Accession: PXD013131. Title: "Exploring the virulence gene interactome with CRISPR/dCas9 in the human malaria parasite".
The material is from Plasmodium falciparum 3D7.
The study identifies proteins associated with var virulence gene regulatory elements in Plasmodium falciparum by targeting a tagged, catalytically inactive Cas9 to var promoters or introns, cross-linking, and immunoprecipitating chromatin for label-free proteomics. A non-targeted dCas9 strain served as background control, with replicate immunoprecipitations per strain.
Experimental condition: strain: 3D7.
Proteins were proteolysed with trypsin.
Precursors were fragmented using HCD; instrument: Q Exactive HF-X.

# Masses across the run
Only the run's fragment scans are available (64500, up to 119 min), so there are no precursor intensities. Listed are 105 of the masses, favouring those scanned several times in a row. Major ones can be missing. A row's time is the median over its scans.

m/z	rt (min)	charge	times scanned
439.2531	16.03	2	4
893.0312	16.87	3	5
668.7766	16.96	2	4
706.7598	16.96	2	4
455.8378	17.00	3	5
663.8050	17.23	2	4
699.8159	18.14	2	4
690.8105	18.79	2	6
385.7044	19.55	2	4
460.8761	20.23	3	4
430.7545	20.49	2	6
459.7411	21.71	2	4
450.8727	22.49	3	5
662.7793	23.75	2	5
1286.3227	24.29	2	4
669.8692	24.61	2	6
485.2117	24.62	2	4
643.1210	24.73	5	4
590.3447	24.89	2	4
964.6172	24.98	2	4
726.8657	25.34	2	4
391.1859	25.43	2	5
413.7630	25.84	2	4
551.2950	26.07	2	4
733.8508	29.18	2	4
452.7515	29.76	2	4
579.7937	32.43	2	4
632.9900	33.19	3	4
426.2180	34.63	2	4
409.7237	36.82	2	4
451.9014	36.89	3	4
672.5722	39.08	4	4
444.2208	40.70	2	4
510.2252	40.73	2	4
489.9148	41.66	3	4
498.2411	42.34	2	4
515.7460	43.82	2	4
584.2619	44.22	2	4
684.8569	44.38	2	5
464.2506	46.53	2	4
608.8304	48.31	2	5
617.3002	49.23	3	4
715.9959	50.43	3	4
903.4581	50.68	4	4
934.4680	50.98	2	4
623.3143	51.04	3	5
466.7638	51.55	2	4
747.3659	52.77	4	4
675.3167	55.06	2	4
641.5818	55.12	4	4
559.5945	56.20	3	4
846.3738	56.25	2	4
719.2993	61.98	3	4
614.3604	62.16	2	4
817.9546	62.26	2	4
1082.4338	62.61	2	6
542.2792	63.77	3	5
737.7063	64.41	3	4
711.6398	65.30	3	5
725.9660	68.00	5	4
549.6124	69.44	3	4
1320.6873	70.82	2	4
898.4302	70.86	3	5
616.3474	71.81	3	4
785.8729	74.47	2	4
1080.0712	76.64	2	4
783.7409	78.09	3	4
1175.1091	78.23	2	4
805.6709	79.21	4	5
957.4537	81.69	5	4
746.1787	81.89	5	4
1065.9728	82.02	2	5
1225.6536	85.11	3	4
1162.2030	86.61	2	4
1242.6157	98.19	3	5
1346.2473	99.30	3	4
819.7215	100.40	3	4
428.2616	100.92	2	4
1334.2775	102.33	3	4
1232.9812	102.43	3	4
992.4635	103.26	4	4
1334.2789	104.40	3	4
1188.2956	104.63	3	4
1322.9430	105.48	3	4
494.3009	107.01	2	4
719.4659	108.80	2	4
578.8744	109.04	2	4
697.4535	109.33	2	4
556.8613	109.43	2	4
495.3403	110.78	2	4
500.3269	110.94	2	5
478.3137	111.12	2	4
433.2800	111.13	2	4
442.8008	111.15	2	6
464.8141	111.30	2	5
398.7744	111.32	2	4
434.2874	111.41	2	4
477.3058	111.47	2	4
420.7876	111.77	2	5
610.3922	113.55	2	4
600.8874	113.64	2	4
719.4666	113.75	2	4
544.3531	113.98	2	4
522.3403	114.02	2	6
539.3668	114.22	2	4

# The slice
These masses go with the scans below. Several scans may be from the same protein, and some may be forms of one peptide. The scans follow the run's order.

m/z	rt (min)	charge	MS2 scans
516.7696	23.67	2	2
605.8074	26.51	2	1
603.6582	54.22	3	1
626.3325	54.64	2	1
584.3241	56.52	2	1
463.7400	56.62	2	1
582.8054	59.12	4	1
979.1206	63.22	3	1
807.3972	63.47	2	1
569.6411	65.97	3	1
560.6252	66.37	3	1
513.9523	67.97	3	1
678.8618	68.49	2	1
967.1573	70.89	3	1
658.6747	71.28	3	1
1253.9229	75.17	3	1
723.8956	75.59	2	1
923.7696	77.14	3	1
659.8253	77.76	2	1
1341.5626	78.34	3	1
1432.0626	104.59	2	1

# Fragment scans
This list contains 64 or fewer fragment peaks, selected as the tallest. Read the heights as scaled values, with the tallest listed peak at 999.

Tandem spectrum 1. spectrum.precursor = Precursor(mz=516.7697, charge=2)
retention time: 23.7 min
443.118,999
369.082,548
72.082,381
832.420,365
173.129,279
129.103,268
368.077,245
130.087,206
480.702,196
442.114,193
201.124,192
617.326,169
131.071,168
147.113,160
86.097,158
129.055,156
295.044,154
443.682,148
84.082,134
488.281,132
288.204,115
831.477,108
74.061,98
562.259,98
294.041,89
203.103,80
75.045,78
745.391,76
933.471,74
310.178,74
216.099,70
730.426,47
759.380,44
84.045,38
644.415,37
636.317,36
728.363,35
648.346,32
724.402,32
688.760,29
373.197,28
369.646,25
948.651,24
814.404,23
Proposed peptide: VTSQEAEIR 0.99
Protein: At4g15545-like C-terminal domain-containing protein (PF3D7_0914400, Q8I308)
Assignments: imm. V = 72.082; imm. T = 74.061; imm. E-H2O = 84.045; imm. L/I = 86.097; a(2) = 173.129; b(2) = 201.124; y(2) = 288.204; y(6)^2+ = 373.197; y(4) = 488.281; y(5) = 617.326; y(6)-NH3 = 728.363; y(6) = 745.391; y(7)-H2O = 814.404; y(7) = 832.420; y(8) = 933.471

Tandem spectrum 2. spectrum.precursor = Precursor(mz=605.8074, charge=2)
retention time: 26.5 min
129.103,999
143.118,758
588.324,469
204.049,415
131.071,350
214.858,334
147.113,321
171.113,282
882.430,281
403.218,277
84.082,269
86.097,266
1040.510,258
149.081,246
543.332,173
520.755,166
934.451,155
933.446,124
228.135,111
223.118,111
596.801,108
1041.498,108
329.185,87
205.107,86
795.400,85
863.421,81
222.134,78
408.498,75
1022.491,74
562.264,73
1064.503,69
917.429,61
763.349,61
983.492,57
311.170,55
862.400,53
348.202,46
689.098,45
Proposed peptide: GLGTSTDREFK 0.99
Protein: DNA topoisomerase 2 (PF3D7_1433500, Q8ILC8)
Assignments: imm. K-NH3 = 84.082; imm. L/I = 86.097; y(1)-H2O = 129.103; a(2) = 143.118; y(1) = 147.113; b(2) = 171.113; b(3) = 228.135; b(4)-H2O = 311.170; b(4) = 329.185; y(9)^2+ = 520.755; precursor-H2O^2+ = 596.801; y(6) = 795.400; y(7) = 882.430; b(9) = 917.429; y(9)-H2O = 1022.491; y(9) = 1040.510; b(10) = 1064.503

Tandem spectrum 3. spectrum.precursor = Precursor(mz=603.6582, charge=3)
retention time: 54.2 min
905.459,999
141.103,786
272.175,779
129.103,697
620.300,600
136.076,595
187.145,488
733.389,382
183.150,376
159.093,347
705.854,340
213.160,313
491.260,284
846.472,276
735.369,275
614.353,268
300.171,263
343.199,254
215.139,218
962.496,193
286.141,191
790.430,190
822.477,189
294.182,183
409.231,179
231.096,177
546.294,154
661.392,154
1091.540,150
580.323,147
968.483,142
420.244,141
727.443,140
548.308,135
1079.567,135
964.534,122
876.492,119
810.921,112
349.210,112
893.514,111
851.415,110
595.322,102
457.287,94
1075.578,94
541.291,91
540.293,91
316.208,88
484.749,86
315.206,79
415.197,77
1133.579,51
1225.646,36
Proposed peptide: KYSNLEVQLIESTQR at M+1 0.90
Protein: At4g15545-like C-terminal domain-containing protein (PF3D7_0914400, Q8I308)
Assignments: imm. Y = 136.076; y(4) = 491.260; y(5) = 620.300; y(6) = 733.389; b(6) = 735.369; y(7) = 846.472; b(8) = 962.496; b(9) = 1075.578

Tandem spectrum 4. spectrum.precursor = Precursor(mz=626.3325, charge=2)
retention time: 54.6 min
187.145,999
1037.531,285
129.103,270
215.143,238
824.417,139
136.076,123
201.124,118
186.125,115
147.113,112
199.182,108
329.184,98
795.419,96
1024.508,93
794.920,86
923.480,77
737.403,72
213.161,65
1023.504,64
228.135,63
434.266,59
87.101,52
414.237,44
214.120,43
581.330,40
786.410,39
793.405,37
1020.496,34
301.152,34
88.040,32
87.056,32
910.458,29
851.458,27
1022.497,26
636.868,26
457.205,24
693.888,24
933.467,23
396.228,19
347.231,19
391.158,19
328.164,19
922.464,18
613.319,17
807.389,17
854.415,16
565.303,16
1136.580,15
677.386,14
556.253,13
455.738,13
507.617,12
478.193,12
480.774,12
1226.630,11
Proposed peptide: TINVNEFSSIK 0.99
Protein: DNA topoisomerase 2 (PF3D7_1433500, Q8ILC8)
Assignments: imm. N = 87.056; y(1)-H2O = 129.103; y(1) = 147.113; internal NV-CO = 186.125; a(2) = 187.145; internal SI = 201.124; internal NV = 214.120; b(2) = 215.143; internal IN = 228.135; internal NVN = 328.164; b(3) = 329.184; y(3) = 347.231; y(4) = 434.266; internal NVNE = 457.205; internal NEFS = 478.193; y(5) = 581.330; y(7)-NH3 = 807.389; y(7) = 824.417; y(8) = 923.480; y(9)-NH3 = 1020.496; y(9) = 1037.531

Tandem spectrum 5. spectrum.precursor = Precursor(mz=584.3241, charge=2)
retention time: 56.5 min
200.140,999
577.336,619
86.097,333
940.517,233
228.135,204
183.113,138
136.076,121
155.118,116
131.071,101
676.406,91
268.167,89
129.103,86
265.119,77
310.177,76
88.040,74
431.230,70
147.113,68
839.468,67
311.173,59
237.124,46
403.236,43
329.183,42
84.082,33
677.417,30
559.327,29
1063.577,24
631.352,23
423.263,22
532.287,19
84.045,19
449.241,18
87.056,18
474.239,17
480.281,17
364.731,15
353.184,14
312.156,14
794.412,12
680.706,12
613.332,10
Proposed peptide: NITYVPGLYK 0.99
Protein: DNA topoisomerase 2 (PF3D7_1433500, Q8ILC8)
Assignments: imm. K-NH3 = 84.082; imm. L/I = 86.097; a(1) = 87.056; y(1)-H2O = 129.103; imm. Y = 136.076; y(1) = 147.113; a(2) = 200.140; b(2) = 228.135; internal TY-CO = 237.124; internal TY = 265.119; internal PGL = 268.167; y(2) = 310.177; b(3)-H2O = 311.173; b(3)-NH3 = 312.156; b(3) = 329.183; y(3) = 423.263; internal PGLY = 431.230; b(4)-H2O = 474.239; y(4) = 480.281; y(5) = 577.336; y(6) = 676.406; y(7) = 839.468; y(8) = 940.517

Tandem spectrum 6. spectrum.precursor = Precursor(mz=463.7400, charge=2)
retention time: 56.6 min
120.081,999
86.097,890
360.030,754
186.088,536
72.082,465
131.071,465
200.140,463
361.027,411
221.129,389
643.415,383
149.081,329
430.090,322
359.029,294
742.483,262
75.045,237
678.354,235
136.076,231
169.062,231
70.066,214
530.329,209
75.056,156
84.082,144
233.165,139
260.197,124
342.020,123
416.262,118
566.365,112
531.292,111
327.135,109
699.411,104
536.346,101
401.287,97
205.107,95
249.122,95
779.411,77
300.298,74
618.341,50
Proposed peptide: FTFDLQR 0.98
Protein: Ubiquitin carboxyl-terminal hydrolase, putative (PF3D7_0726500, Q8IBJ1)
Assignments: imm. L/I = 86.097; imm. F = 120.081; a(2) = 221.129; b(2) = 249.122; y(3) = 416.262; y(4) = 531.292; y(5) = 678.354; y(6) = 779.411

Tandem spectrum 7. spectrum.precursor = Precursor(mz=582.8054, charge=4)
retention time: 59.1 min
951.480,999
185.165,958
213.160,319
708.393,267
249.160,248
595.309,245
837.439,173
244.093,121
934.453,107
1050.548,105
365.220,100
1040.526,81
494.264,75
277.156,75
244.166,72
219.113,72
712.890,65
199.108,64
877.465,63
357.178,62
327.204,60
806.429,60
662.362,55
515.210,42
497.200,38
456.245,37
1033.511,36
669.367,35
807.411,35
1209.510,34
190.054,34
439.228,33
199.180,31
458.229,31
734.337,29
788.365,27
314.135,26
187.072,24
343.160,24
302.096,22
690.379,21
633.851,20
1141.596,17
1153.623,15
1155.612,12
Proposed peptide: LYPESNSLTGLIYAHTANVHK 0.90
Protein: Rhoptry-associated protein 2 (PF3D7_0501600, Q8I484)
Assignments: a(2) = 249.160; b(2) = 277.156; y(11)^2+ = 633.851; y(12)^2+ = 662.362; y(6) = 669.367; y(13)^2+ = 712.890; y(7) = 806.429; y(8) = 877.465; y(9) = 1040.526; y(10) = 1153.623

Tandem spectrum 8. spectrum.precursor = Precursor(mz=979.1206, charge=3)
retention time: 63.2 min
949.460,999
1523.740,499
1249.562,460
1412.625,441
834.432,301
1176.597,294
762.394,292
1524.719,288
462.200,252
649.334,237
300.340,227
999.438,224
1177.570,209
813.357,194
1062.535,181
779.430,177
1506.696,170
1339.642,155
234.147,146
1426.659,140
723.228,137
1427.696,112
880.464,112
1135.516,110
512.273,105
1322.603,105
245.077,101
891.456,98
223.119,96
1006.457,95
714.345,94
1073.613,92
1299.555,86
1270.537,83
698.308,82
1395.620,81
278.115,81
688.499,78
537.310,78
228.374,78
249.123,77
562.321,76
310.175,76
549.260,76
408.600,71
Proposed peptide: KEDLYIEDENYPSYNIDANSNTLSK 0.99
Protein: Ubiquitin carboxyl-terminal hydrolase, putative (PF3D7_0726500, Q8IBJ1)
Assignments: y(2) = 234.147; internal ED = 245.077; internal NY = 278.115; internal NYPS = 462.200; y(5) = 562.321; b(11)-NH3^2+ = 698.308; b(6) = 762.394; y(8) = 834.432; b(7) = 891.456; y(9) = 949.460; b(8) = 1006.457; y(10) = 1062.535; b(9) = 1135.516; y(11) = 1176.597; b(10) = 1249.562; y(12)-NH3 = 1322.603; y(12) = 1339.642; b(11)-NH3 = 1395.620; b(11) = 1412.625; y(13) = 1426.659; y(14)-NH3 = 1506.696; y(14) = 1523.740

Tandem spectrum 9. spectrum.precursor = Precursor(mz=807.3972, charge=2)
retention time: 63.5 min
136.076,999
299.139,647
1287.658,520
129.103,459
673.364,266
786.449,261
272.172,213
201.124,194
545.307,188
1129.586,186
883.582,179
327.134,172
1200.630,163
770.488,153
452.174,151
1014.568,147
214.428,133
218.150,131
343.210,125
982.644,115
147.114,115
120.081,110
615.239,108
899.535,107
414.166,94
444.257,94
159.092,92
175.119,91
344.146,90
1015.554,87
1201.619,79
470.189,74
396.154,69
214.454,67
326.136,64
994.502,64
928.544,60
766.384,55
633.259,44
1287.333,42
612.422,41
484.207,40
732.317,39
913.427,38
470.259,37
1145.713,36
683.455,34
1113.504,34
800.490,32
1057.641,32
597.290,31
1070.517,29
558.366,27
Proposed peptide: YYSADDLLQTTAPR 0.99
Protein: At4g15545-like C-terminal domain-containing protein (PF3D7_0914400, Q8I308)
Assignments: imm. Y = 136.076; y(1) = 175.119; y(2) = 272.172; a(2) = 299.139; b(2) = 327.134; y(3) = 343.210; internal DDL = 344.146; b(3)-H2O = 396.154; b(3) = 414.166; y(4) = 444.257; internal DLLQ = 470.259; y(5) = 545.307; y(6) = 673.364; y(7) = 786.449; y(8) = 899.535; y(9) = 1014.568; y(10) = 1129.586; y(11) = 1200.630; y(12) = 1287.658

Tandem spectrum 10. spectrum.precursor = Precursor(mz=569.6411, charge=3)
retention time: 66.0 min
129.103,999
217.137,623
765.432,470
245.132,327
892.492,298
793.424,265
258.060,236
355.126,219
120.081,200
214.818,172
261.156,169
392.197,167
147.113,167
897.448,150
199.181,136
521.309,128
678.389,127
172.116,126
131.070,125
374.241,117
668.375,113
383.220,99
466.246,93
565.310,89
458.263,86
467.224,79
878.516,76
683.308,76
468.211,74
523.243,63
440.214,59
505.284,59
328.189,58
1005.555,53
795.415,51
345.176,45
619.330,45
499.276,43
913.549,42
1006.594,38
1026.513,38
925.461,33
Proposed peptide: QENLSEKLPFFLNK 0.99
Protein: Uncharacterized protein (PF3D7_1348600, A0A5K1K8Z2)
Assignments: imm. F = 120.081; y(1)-H2O = 129.103; y(1) = 147.113; y(2) = 261.156; internal SEK = 345.176; b(3)-NH3 = 355.126; y(3) = 374.241; y(6)^2+ = 383.220; internal PFF = 392.197; internal LSEK = 458.263; b(4)-H2O = 467.224; b(4)-NH3 = 468.211; internal LPFF = 505.284; y(4) = 521.309; internal PFFLN = 619.330; y(5) = 668.375; b(6)-H2O = 683.308; y(6) = 765.432; y(7) = 878.516; b(8)-NH3 = 925.461

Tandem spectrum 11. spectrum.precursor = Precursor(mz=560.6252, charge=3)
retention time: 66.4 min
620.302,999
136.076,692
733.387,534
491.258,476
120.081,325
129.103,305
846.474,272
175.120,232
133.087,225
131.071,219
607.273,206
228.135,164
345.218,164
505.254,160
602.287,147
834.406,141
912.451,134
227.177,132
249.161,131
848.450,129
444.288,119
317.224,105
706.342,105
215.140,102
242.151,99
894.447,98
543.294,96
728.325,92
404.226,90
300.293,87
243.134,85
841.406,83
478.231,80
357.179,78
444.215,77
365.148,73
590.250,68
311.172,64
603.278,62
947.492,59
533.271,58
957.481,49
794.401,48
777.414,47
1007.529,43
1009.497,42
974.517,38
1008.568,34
Proposed peptide: YSNLEVQLIESTQR 0.99
Protein: At4g15545-like C-terminal domain-containing protein (PF3D7_0914400, Q8I308)
Assignments: imm. Y = 136.076; y(1) = 175.120; internal LE-CO = 215.140; internal LI = 227.177; internal NL = 228.135; internal QL = 242.151; internal LE = 243.134; internal NLE = 357.179; b(3) = 365.148; y(3) = 404.226; b(4) = 478.231; y(4) = 491.258; b(5)-NH3 = 590.250; y(5)-H2O = 602.287; y(5)-NH3 = 603.278; b(5) = 607.273; y(5) = 620.302; b(6) = 706.342; y(6) = 733.387; b(7) = 834.406; y(7) = 846.474; b(8) = 947.492; y(8) = 974.517

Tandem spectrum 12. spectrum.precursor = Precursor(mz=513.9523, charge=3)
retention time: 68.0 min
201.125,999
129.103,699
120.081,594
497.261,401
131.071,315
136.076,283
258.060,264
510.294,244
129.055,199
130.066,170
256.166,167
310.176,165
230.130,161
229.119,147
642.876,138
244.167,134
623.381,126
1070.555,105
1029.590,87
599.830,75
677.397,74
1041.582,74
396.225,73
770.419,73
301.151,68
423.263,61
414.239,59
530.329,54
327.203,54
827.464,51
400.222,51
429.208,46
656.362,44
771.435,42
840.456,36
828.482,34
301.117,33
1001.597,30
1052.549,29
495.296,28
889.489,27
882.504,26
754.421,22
Proposed peptide: DIIKNEGFLSLYK 0.99
Protein: Dicarboxylate/tricarboxylate carrier (PF3D7_0823900, Q8IB73)
Assignments: imm. F = 120.081; y(1)-H2O = 129.103; imm. Y = 136.076; a(2) = 201.125; b(2) = 229.119; internal NEG = 301.117; y(2) = 310.176; y(10)^3+ = 400.222; y(7)^2+ = 414.239; y(3) = 423.263; internal KNEG = 429.208; y(4) = 510.294; y(10)^2+ = 599.830; y(5) = 623.381; y(11)^2+ = 656.362; b(7) = 770.419; y(7) = 827.464; y(9)-H2O = 1052.549; y(9) = 1070.555

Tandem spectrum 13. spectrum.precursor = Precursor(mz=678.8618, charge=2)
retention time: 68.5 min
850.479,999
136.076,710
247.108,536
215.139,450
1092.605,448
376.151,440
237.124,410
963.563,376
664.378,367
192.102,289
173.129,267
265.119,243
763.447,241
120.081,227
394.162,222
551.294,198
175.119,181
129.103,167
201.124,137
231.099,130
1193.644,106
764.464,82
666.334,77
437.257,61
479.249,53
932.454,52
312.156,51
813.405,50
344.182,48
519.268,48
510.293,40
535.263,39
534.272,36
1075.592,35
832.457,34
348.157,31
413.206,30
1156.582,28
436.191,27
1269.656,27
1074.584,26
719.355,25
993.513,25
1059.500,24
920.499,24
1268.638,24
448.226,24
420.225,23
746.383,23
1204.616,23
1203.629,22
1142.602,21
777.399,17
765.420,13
Proposed peptide: YTEISVLNYVR 0.99
Protein: Rhoptry-associated protein 2 (PF3D7_0501600, Q8I484)
Assignments: imm. Y = 136.076; internal IS-CO = 173.129; y(1) = 175.119; internal IS = 201.124; internal TE = 231.099; a(2) = 237.124; b(2)-H2O = 247.108; b(2) = 265.119; internal TEI = 344.182; b(3)-H2O = 376.151; b(3) = 394.162; y(3)-NH3 = 420.225; y(4)-NH3 = 534.272; y(4) = 551.294; y(5) = 664.378; y(6) = 763.447; y(7) = 850.479; y(8) = 963.563; y(9) = 1092.605; y(10) = 1193.644

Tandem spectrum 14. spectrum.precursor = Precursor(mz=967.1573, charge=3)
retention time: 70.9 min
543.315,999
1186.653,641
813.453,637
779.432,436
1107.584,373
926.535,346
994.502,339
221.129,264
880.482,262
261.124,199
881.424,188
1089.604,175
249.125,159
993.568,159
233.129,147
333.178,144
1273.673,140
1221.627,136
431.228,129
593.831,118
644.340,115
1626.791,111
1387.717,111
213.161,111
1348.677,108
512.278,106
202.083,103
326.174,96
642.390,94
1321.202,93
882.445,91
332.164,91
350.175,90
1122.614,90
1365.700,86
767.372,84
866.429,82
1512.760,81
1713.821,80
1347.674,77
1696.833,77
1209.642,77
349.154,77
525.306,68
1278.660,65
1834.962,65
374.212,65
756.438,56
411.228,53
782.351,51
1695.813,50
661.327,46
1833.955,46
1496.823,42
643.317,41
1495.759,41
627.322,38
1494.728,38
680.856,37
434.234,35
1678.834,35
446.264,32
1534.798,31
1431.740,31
Proposed peptide: IVNSDTHNIINGSFNSPYIGNVPLGEK 0.99
Protein: At4g15545-like C-terminal domain-containing protein (PF3D7_0914400, Q8I308)
Assignments: internal NS = 202.083; b(2) = 213.161; internal PY-CO = 233.129; internal PY = 261.124; y(3) = 333.178; internal SFN = 349.154; internal PYI = 374.212; internal PYIG = 431.228; y(4) = 446.264; y(5)-H2O = 525.306; y(5) = 543.315; y(11)^2+ = 593.831; y(6) = 642.390; internal PYIGNV = 644.340; y(7) = 756.438; b(7) = 767.372; y(8) = 813.453; b(8) = 881.424; y(9) = 926.535; b(9) = 994.502; y(10) = 1089.604; b(10) = 1107.584; y(11) = 1186.653; b(11) = 1221.627; y(12) = 1273.673; b(12) = 1278.660; b(13)-H2O = 1347.674; b(13)-NH3 = 1348.677; b(13) = 1365.700; y(13) = 1387.717; b(14)-H2O = 1494.728; b(14) = 1512.760; y(14) = 1534.798; b(15) = 1626.791; y(16) = 1678.834; b(16)-H2O = 1695.813; b(16) = 1713.821

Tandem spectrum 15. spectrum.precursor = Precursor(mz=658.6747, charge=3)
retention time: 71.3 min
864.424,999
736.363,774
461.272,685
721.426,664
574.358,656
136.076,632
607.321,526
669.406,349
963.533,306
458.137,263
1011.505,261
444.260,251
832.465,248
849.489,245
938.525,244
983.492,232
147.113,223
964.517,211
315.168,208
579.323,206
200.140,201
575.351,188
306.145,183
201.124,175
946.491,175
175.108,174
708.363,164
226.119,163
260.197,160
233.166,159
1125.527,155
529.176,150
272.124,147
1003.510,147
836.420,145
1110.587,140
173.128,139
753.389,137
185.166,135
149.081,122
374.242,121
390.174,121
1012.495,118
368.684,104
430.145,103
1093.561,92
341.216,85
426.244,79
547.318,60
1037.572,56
Proposed peptide: SRLSYEQFNQFLSNIK 0.99
Protein: At4g15545-like C-terminal domain-containing protein (PF3D7_0914400, Q8I308)
Assignments: imm. Y = 136.076; y(1) = 147.113; internal LS-CO = 173.128; internal LS = 201.124; y(2) = 260.197; internal LSN = 315.168; b(6)^2+ = 368.684; y(3) = 374.242; b(4)-H2O = 426.244; b(4) = 444.260; y(4) = 461.272; y(5) = 574.358; a(5) = 579.323; b(5) = 607.321; y(6) = 721.426; b(6) = 736.363; y(7)-NH3 = 832.465; y(7) = 849.489; b(7) = 864.424; y(8)-NH3 = 946.491; y(8) = 963.533; a(8) = 983.492; b(8) = 1011.505; y(9)-NH3 = 1093.561; y(9) = 1110.587; b(9) = 1125.527

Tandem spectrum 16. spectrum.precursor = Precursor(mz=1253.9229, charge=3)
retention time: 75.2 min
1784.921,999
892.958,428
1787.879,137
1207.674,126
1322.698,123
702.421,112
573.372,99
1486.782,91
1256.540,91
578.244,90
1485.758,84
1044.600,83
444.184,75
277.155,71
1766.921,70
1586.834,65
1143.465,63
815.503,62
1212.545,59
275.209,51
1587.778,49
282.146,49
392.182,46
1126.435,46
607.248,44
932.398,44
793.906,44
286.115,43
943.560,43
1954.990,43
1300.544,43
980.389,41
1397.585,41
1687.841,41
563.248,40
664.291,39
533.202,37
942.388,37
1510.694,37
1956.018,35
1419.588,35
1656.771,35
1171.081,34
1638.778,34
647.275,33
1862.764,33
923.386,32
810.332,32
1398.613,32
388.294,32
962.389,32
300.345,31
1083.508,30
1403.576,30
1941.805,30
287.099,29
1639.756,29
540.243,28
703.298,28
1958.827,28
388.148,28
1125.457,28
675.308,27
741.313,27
Proposed peptide: YIDGNTYDSNIYSANNGIPTTYDYTQIEGQLKK 0.99
Protein: Glideosome associated protein with multiple membrane spans 2 (PF3D7_0423500, Q8IFN1)
Assignments: y(2) = 275.209; b(2) = 277.155; internal NNG = 286.115; internal DGN = 287.099; internal DGNT = 388.148; y(3) = 388.294; b(3) = 392.182; b(5) = 563.248; y(5) = 573.372; internal PTTYD = 578.244; b(6)-NH3 = 647.275; b(6) = 664.291; y(6) = 702.421; internal PTTYDY = 741.313; y(13)^2+ = 793.906; b(7)-NH3 = 810.332; y(7) = 815.503; y(15)^2+ = 892.958; b(8) = 942.388; y(8) = 943.560; y(9) = 1044.600; b(10)-H2O = 1125.457; b(10)-NH3 = 1126.435; b(10) = 1143.465; y(21)^2+ = 1171.081; y(10) = 1207.674; b(11) = 1256.540; y(11) = 1322.698; b(12) = 1419.588; y(12) = 1485.758; y(13) = 1586.834; y(14) = 1687.841; y(15)-H2O = 1766.921; y(15) = 1784.921; b(17) = 1862.764; y(17) = 1954.990; b(18)-NH3 = 1958.827

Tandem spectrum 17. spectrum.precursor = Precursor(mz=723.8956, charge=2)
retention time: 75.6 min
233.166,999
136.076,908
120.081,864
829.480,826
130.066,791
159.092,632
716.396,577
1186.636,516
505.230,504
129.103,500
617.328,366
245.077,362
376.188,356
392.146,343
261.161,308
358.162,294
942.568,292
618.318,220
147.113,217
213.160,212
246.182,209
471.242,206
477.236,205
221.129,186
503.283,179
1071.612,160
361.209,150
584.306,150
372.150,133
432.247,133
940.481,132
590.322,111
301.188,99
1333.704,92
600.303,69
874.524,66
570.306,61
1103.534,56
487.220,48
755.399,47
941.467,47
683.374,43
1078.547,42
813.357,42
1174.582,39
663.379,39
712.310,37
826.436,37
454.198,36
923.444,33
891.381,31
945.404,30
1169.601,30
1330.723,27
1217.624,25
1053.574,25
Proposed peptide: IFDEIIVNAADVK 0.99
Protein: DNA topoisomerase 2 (PF3D7_1433500, Q8ILC8)
Assignments: imm. F = 120.081; y(1)-H2O = 129.103; y(1) = 147.113; internal IV = 213.160; a(2) = 233.166; internal DE = 245.077; y(2) = 246.182; b(2) = 261.161; internal DEI = 358.162; y(3) = 361.209; internal NAAD = 372.150; b(3) = 376.188; internal FDE = 392.146; y(4) = 432.247; a(4) = 477.236; b(4)-H2O = 487.220; y(5) = 503.283; b(4) = 505.230; a(5) = 590.322; b(5)-H2O = 600.303; y(6) = 617.328; b(5) = 618.318; y(7) = 716.396; y(8) = 829.480; y(9) = 942.568; y(10) = 1071.612; y(11)-NH3 = 1169.601; y(11) = 1186.636; y(12) = 1333.704

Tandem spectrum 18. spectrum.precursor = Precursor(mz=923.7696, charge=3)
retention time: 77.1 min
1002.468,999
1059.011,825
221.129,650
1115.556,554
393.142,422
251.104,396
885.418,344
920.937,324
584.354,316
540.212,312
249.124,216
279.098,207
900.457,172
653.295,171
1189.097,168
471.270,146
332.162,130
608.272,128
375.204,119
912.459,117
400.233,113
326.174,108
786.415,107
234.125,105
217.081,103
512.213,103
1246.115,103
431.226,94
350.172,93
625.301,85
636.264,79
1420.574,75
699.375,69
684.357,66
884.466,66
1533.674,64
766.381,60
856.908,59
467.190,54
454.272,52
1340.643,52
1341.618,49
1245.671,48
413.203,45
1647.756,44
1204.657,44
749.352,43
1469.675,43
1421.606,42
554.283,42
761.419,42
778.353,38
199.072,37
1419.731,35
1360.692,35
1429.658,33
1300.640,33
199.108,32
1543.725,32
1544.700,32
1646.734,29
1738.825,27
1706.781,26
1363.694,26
Proposed peptide: DYNFLIYAGSRENYYNSDIAGPAR 0.99
Protein: Rhoptry-associated protein 2 (PF3D7_0501600, Q8I484)
Assignments: a(2) = 251.104; b(2) = 279.098; internal NFL = 375.204; b(3) = 393.142; y(4) = 400.233; y(5) = 471.270; a(4) = 512.213; b(4) = 540.212; y(6) = 584.354; a(5) = 625.301; b(5)-NH3 = 636.264; b(5) = 653.295; y(7) = 699.375; b(6)-NH3 = 749.352; b(6) = 766.381; y(8) = 786.415; y(15)^2+ = 856.908; y(16)^2+ = 885.418; y(9) = 900.457; y(17)^2+ = 920.937; y(18)^2+ = 1002.468; y(19)^2+ = 1059.011; y(20)^2+ = 1115.556; y(21)^2+ = 1189.097; y(22)^2+ = 1246.115; b(11) = 1300.640; y(13) = 1469.675; b(13) = 1543.725; b(14) = 1706.781

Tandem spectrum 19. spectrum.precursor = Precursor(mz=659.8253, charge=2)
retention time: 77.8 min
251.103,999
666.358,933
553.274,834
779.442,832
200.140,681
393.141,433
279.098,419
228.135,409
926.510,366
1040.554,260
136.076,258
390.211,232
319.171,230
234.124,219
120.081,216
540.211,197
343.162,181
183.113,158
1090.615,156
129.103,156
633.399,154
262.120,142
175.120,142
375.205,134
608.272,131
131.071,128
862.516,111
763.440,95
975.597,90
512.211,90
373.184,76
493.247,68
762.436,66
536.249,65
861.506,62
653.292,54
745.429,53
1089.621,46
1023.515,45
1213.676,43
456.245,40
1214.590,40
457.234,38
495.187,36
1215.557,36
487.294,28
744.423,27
Relative to scan 18, this peptide measures about 1450.65 Da lighter. Shared peaks include scan 18's b(2), b(3), b(4) and b(5).
Proposed peptide: DYNFLIYAGSR 0.99
Protein: Rhoptry-associated protein 2 (PF3D7_0501600, Q8I484)
Assignments: imm. F = 120.081; imm. Y = 136.076; y(1) = 175.120; internal NF-CO = 234.124; a(2) = 251.103; internal NF = 262.120; b(2) = 279.098; y(3) = 319.171; y(4)-NH3 = 373.184; internal NFL = 375.205; y(4) = 390.211; b(3) = 393.141; a(4) = 512.211; y(5)-NH3 = 536.249; b(4) = 540.211; y(5) = 553.274; b(5) = 653.292; y(6) = 666.358; y(7) = 779.442; y(8) = 926.510; y(9) = 1040.554
Probably co-isolated: NLDLVEPYILK, 2+, precursor 658.88. Ions: b(2) = 228.135; b(3) = 343.162; b(4) = 456.245; y(5) = 633.399; y(6) = 762.436; y(7) = 861.506; y(9) = 1089.621

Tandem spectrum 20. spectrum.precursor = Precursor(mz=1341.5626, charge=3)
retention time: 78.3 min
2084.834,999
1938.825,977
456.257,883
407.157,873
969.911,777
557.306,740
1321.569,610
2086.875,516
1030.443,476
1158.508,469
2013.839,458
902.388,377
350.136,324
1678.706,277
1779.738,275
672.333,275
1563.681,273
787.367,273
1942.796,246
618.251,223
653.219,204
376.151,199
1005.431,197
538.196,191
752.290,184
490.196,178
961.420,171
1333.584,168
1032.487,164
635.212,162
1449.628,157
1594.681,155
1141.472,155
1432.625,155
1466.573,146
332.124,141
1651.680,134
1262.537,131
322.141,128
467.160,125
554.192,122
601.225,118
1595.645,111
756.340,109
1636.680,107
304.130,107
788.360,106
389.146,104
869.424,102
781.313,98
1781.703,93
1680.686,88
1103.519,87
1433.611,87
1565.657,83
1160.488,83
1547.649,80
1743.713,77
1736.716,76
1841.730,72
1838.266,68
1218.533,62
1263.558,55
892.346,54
Proposed peptide: [Acetyl]-GSYGMDVDDAYLHQGQYAAPYDNQYQQDDDTPSPR 0.99
Protein: Glideosome associated protein with multiple membrane spans 2 (PF3D7_0423500, Q8IFN1)
Assignments: a(3) = 322.141; b(3)-H2O = 332.124; b(3) = 350.136; internal PYD = 376.151; b(4)-H2O = 389.146; b(4) = 407.157; y(4) = 456.257; internal YGMD = 467.160; internal PYDN = 490.196; b(5) = 538.196; y(5) = 557.306; internal PYDNQ = 618.251; b(6)-H2O = 635.212; b(6) = 653.219; y(6) = 672.333; b(7) = 752.290; internal PYDNQY = 781.313; y(7) = 787.367; y(8) = 902.388; y(16)^2+ = 969.911; y(17)^2+ = 1005.431; y(9) = 1030.443; y(10)-NH3 = 1141.472; y(10) = 1158.508; y(11) = 1321.569; y(12) = 1449.628; b(13) = 1466.573; y(13) = 1563.681; b(15) = 1651.680; y(14) = 1678.706; b(16) = 1779.738; y(16) = 1938.825; b(17) = 1942.796; b(18) = 2013.839

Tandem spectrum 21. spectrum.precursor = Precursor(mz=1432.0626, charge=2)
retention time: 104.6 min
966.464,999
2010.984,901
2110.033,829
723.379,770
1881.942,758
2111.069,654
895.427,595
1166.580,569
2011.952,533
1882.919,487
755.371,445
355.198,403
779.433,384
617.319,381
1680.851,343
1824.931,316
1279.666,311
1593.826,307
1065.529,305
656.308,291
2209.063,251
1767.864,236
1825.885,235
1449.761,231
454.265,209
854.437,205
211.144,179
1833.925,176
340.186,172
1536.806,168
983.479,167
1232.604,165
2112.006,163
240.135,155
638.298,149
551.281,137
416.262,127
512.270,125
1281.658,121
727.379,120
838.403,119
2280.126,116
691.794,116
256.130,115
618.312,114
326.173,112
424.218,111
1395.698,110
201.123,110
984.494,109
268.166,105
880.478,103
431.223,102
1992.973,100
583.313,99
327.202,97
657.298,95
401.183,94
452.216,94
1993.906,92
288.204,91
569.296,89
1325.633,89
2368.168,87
Proposed peptide: no reliable match

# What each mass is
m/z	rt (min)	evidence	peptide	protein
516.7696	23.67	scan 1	VTSQEAEIR	At4g15545-like C-terminal domain-containing protein (Q8I308)
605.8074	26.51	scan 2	GLGTSTDREFK	DNA topoisomerase 2 (Q8ILC8)
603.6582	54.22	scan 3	KYSNLEVQLIESTQR at M+1	At4g15545-like C-terminal domain-containing protein (Q8I308)
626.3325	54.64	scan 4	TINVNEFSSIK	DNA topoisomerase 2 (Q8ILC8)
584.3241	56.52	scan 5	NITYVPGLYK	DNA topoisomerase 2 (Q8ILC8)
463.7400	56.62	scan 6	FTFDLQR	Ubiquitin carboxyl-terminal hydrolase, putative (Q8IBJ1)
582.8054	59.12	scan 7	LYPESNSLTGLIYAHTANVHK	Rhoptry-associated protein 2 (Q8I484)
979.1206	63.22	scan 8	KEDLYIEDENYPSYNIDANSNTLSK	Ubiquitin carboxyl-terminal hydrolase, putative (Q8IBJ1)
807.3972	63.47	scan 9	YYSADDLLQTTAPR	At4g15545-like C-terminal domain-containing protein (Q8I308)
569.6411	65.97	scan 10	QENLSEKLPFFLNK	Uncharacterized protein (A0A5K1K8Z2)
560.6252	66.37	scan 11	YSNLEVQLIESTQR	At4g15545-like C-terminal domain-containing protein (Q8I308)
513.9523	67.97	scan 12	DIIKNEGFLSLYK	Dicarboxylate/tricarboxylate carrier (Q8IB73)
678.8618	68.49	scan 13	YTEISVLNYVR	Rhoptry-associated protein 2 (Q8I484)
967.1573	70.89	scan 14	IVNSDTHNIINGSFNSPYIGNVPLGEK	At4g15545-like C-terminal domain-containing protein (Q8I308)
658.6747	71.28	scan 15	SRLSYEQFNQFLSNIK	At4g15545-like C-terminal domain-containing protein (Q8I308)
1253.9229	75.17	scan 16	YIDGNTYDSNIYSANNGIPTTYDYTQIEGQLKK	Glideosome associated protein with multiple membrane spans 2 (Q8IFN1)
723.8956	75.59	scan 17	IFDEIIVNAADVK	DNA topoisomerase 2 (Q8ILC8)
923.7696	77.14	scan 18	DYNFLIYAGSRENYYNSDIAGPAR	Rhoptry-associated protein 2 (Q8I484)
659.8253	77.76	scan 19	DYNFLIYAGSR	Rhoptry-associated protein 2 (Q8I484)
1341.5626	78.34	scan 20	[Acetyl]-GSYGMDVDDAYLHQGQYAAPYDNQYQQDDDTPSPR	Glideosome associated protein with multiple membrane spans 2 (Q8IFN1)
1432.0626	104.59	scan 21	not assigned	-

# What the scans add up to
- Scans 1, 3, 9, 11, 14 and 15: 6 peptides of At4g15545-like C-terminal domain-containing protein (PF3D7_0914400, Q8I308). These scans cover residues 35-43, 62-76, 124-137, 156-182 and 195-210 of its 249 residues.
- Scans 2, 4, 5 and 17: 4 peptides of DNA topoisomerase 2 (PF3D7_1433500, Q8ILC8). These scans cover residues 52-74, 651-661 and 1379-1389 of its 1472 residues.
- Scans 6 and 8: 2 peptides of Ubiquitin carboxyl-terminal hydrolase, putative (PF3D7_0726500, Q8IBJ1). These scans cover residues 1077-1083 and 1852-1876 of its 3183 residues.
- Scans 7, 13, 18 and 19: 4 peptides of Rhoptry-associated protein 2 (PF3D7_0501600, Q8I484). These scans cover residues 31-51 and 207-241 of its 398 residues.
- Scans 16 and 20: 2 peptides of Glideosome associated protein with multiple membrane spans 2 (PF3D7_0423500, Q8IFN1). These scans cover residues 2-36 and 323-355 of its 372 residues.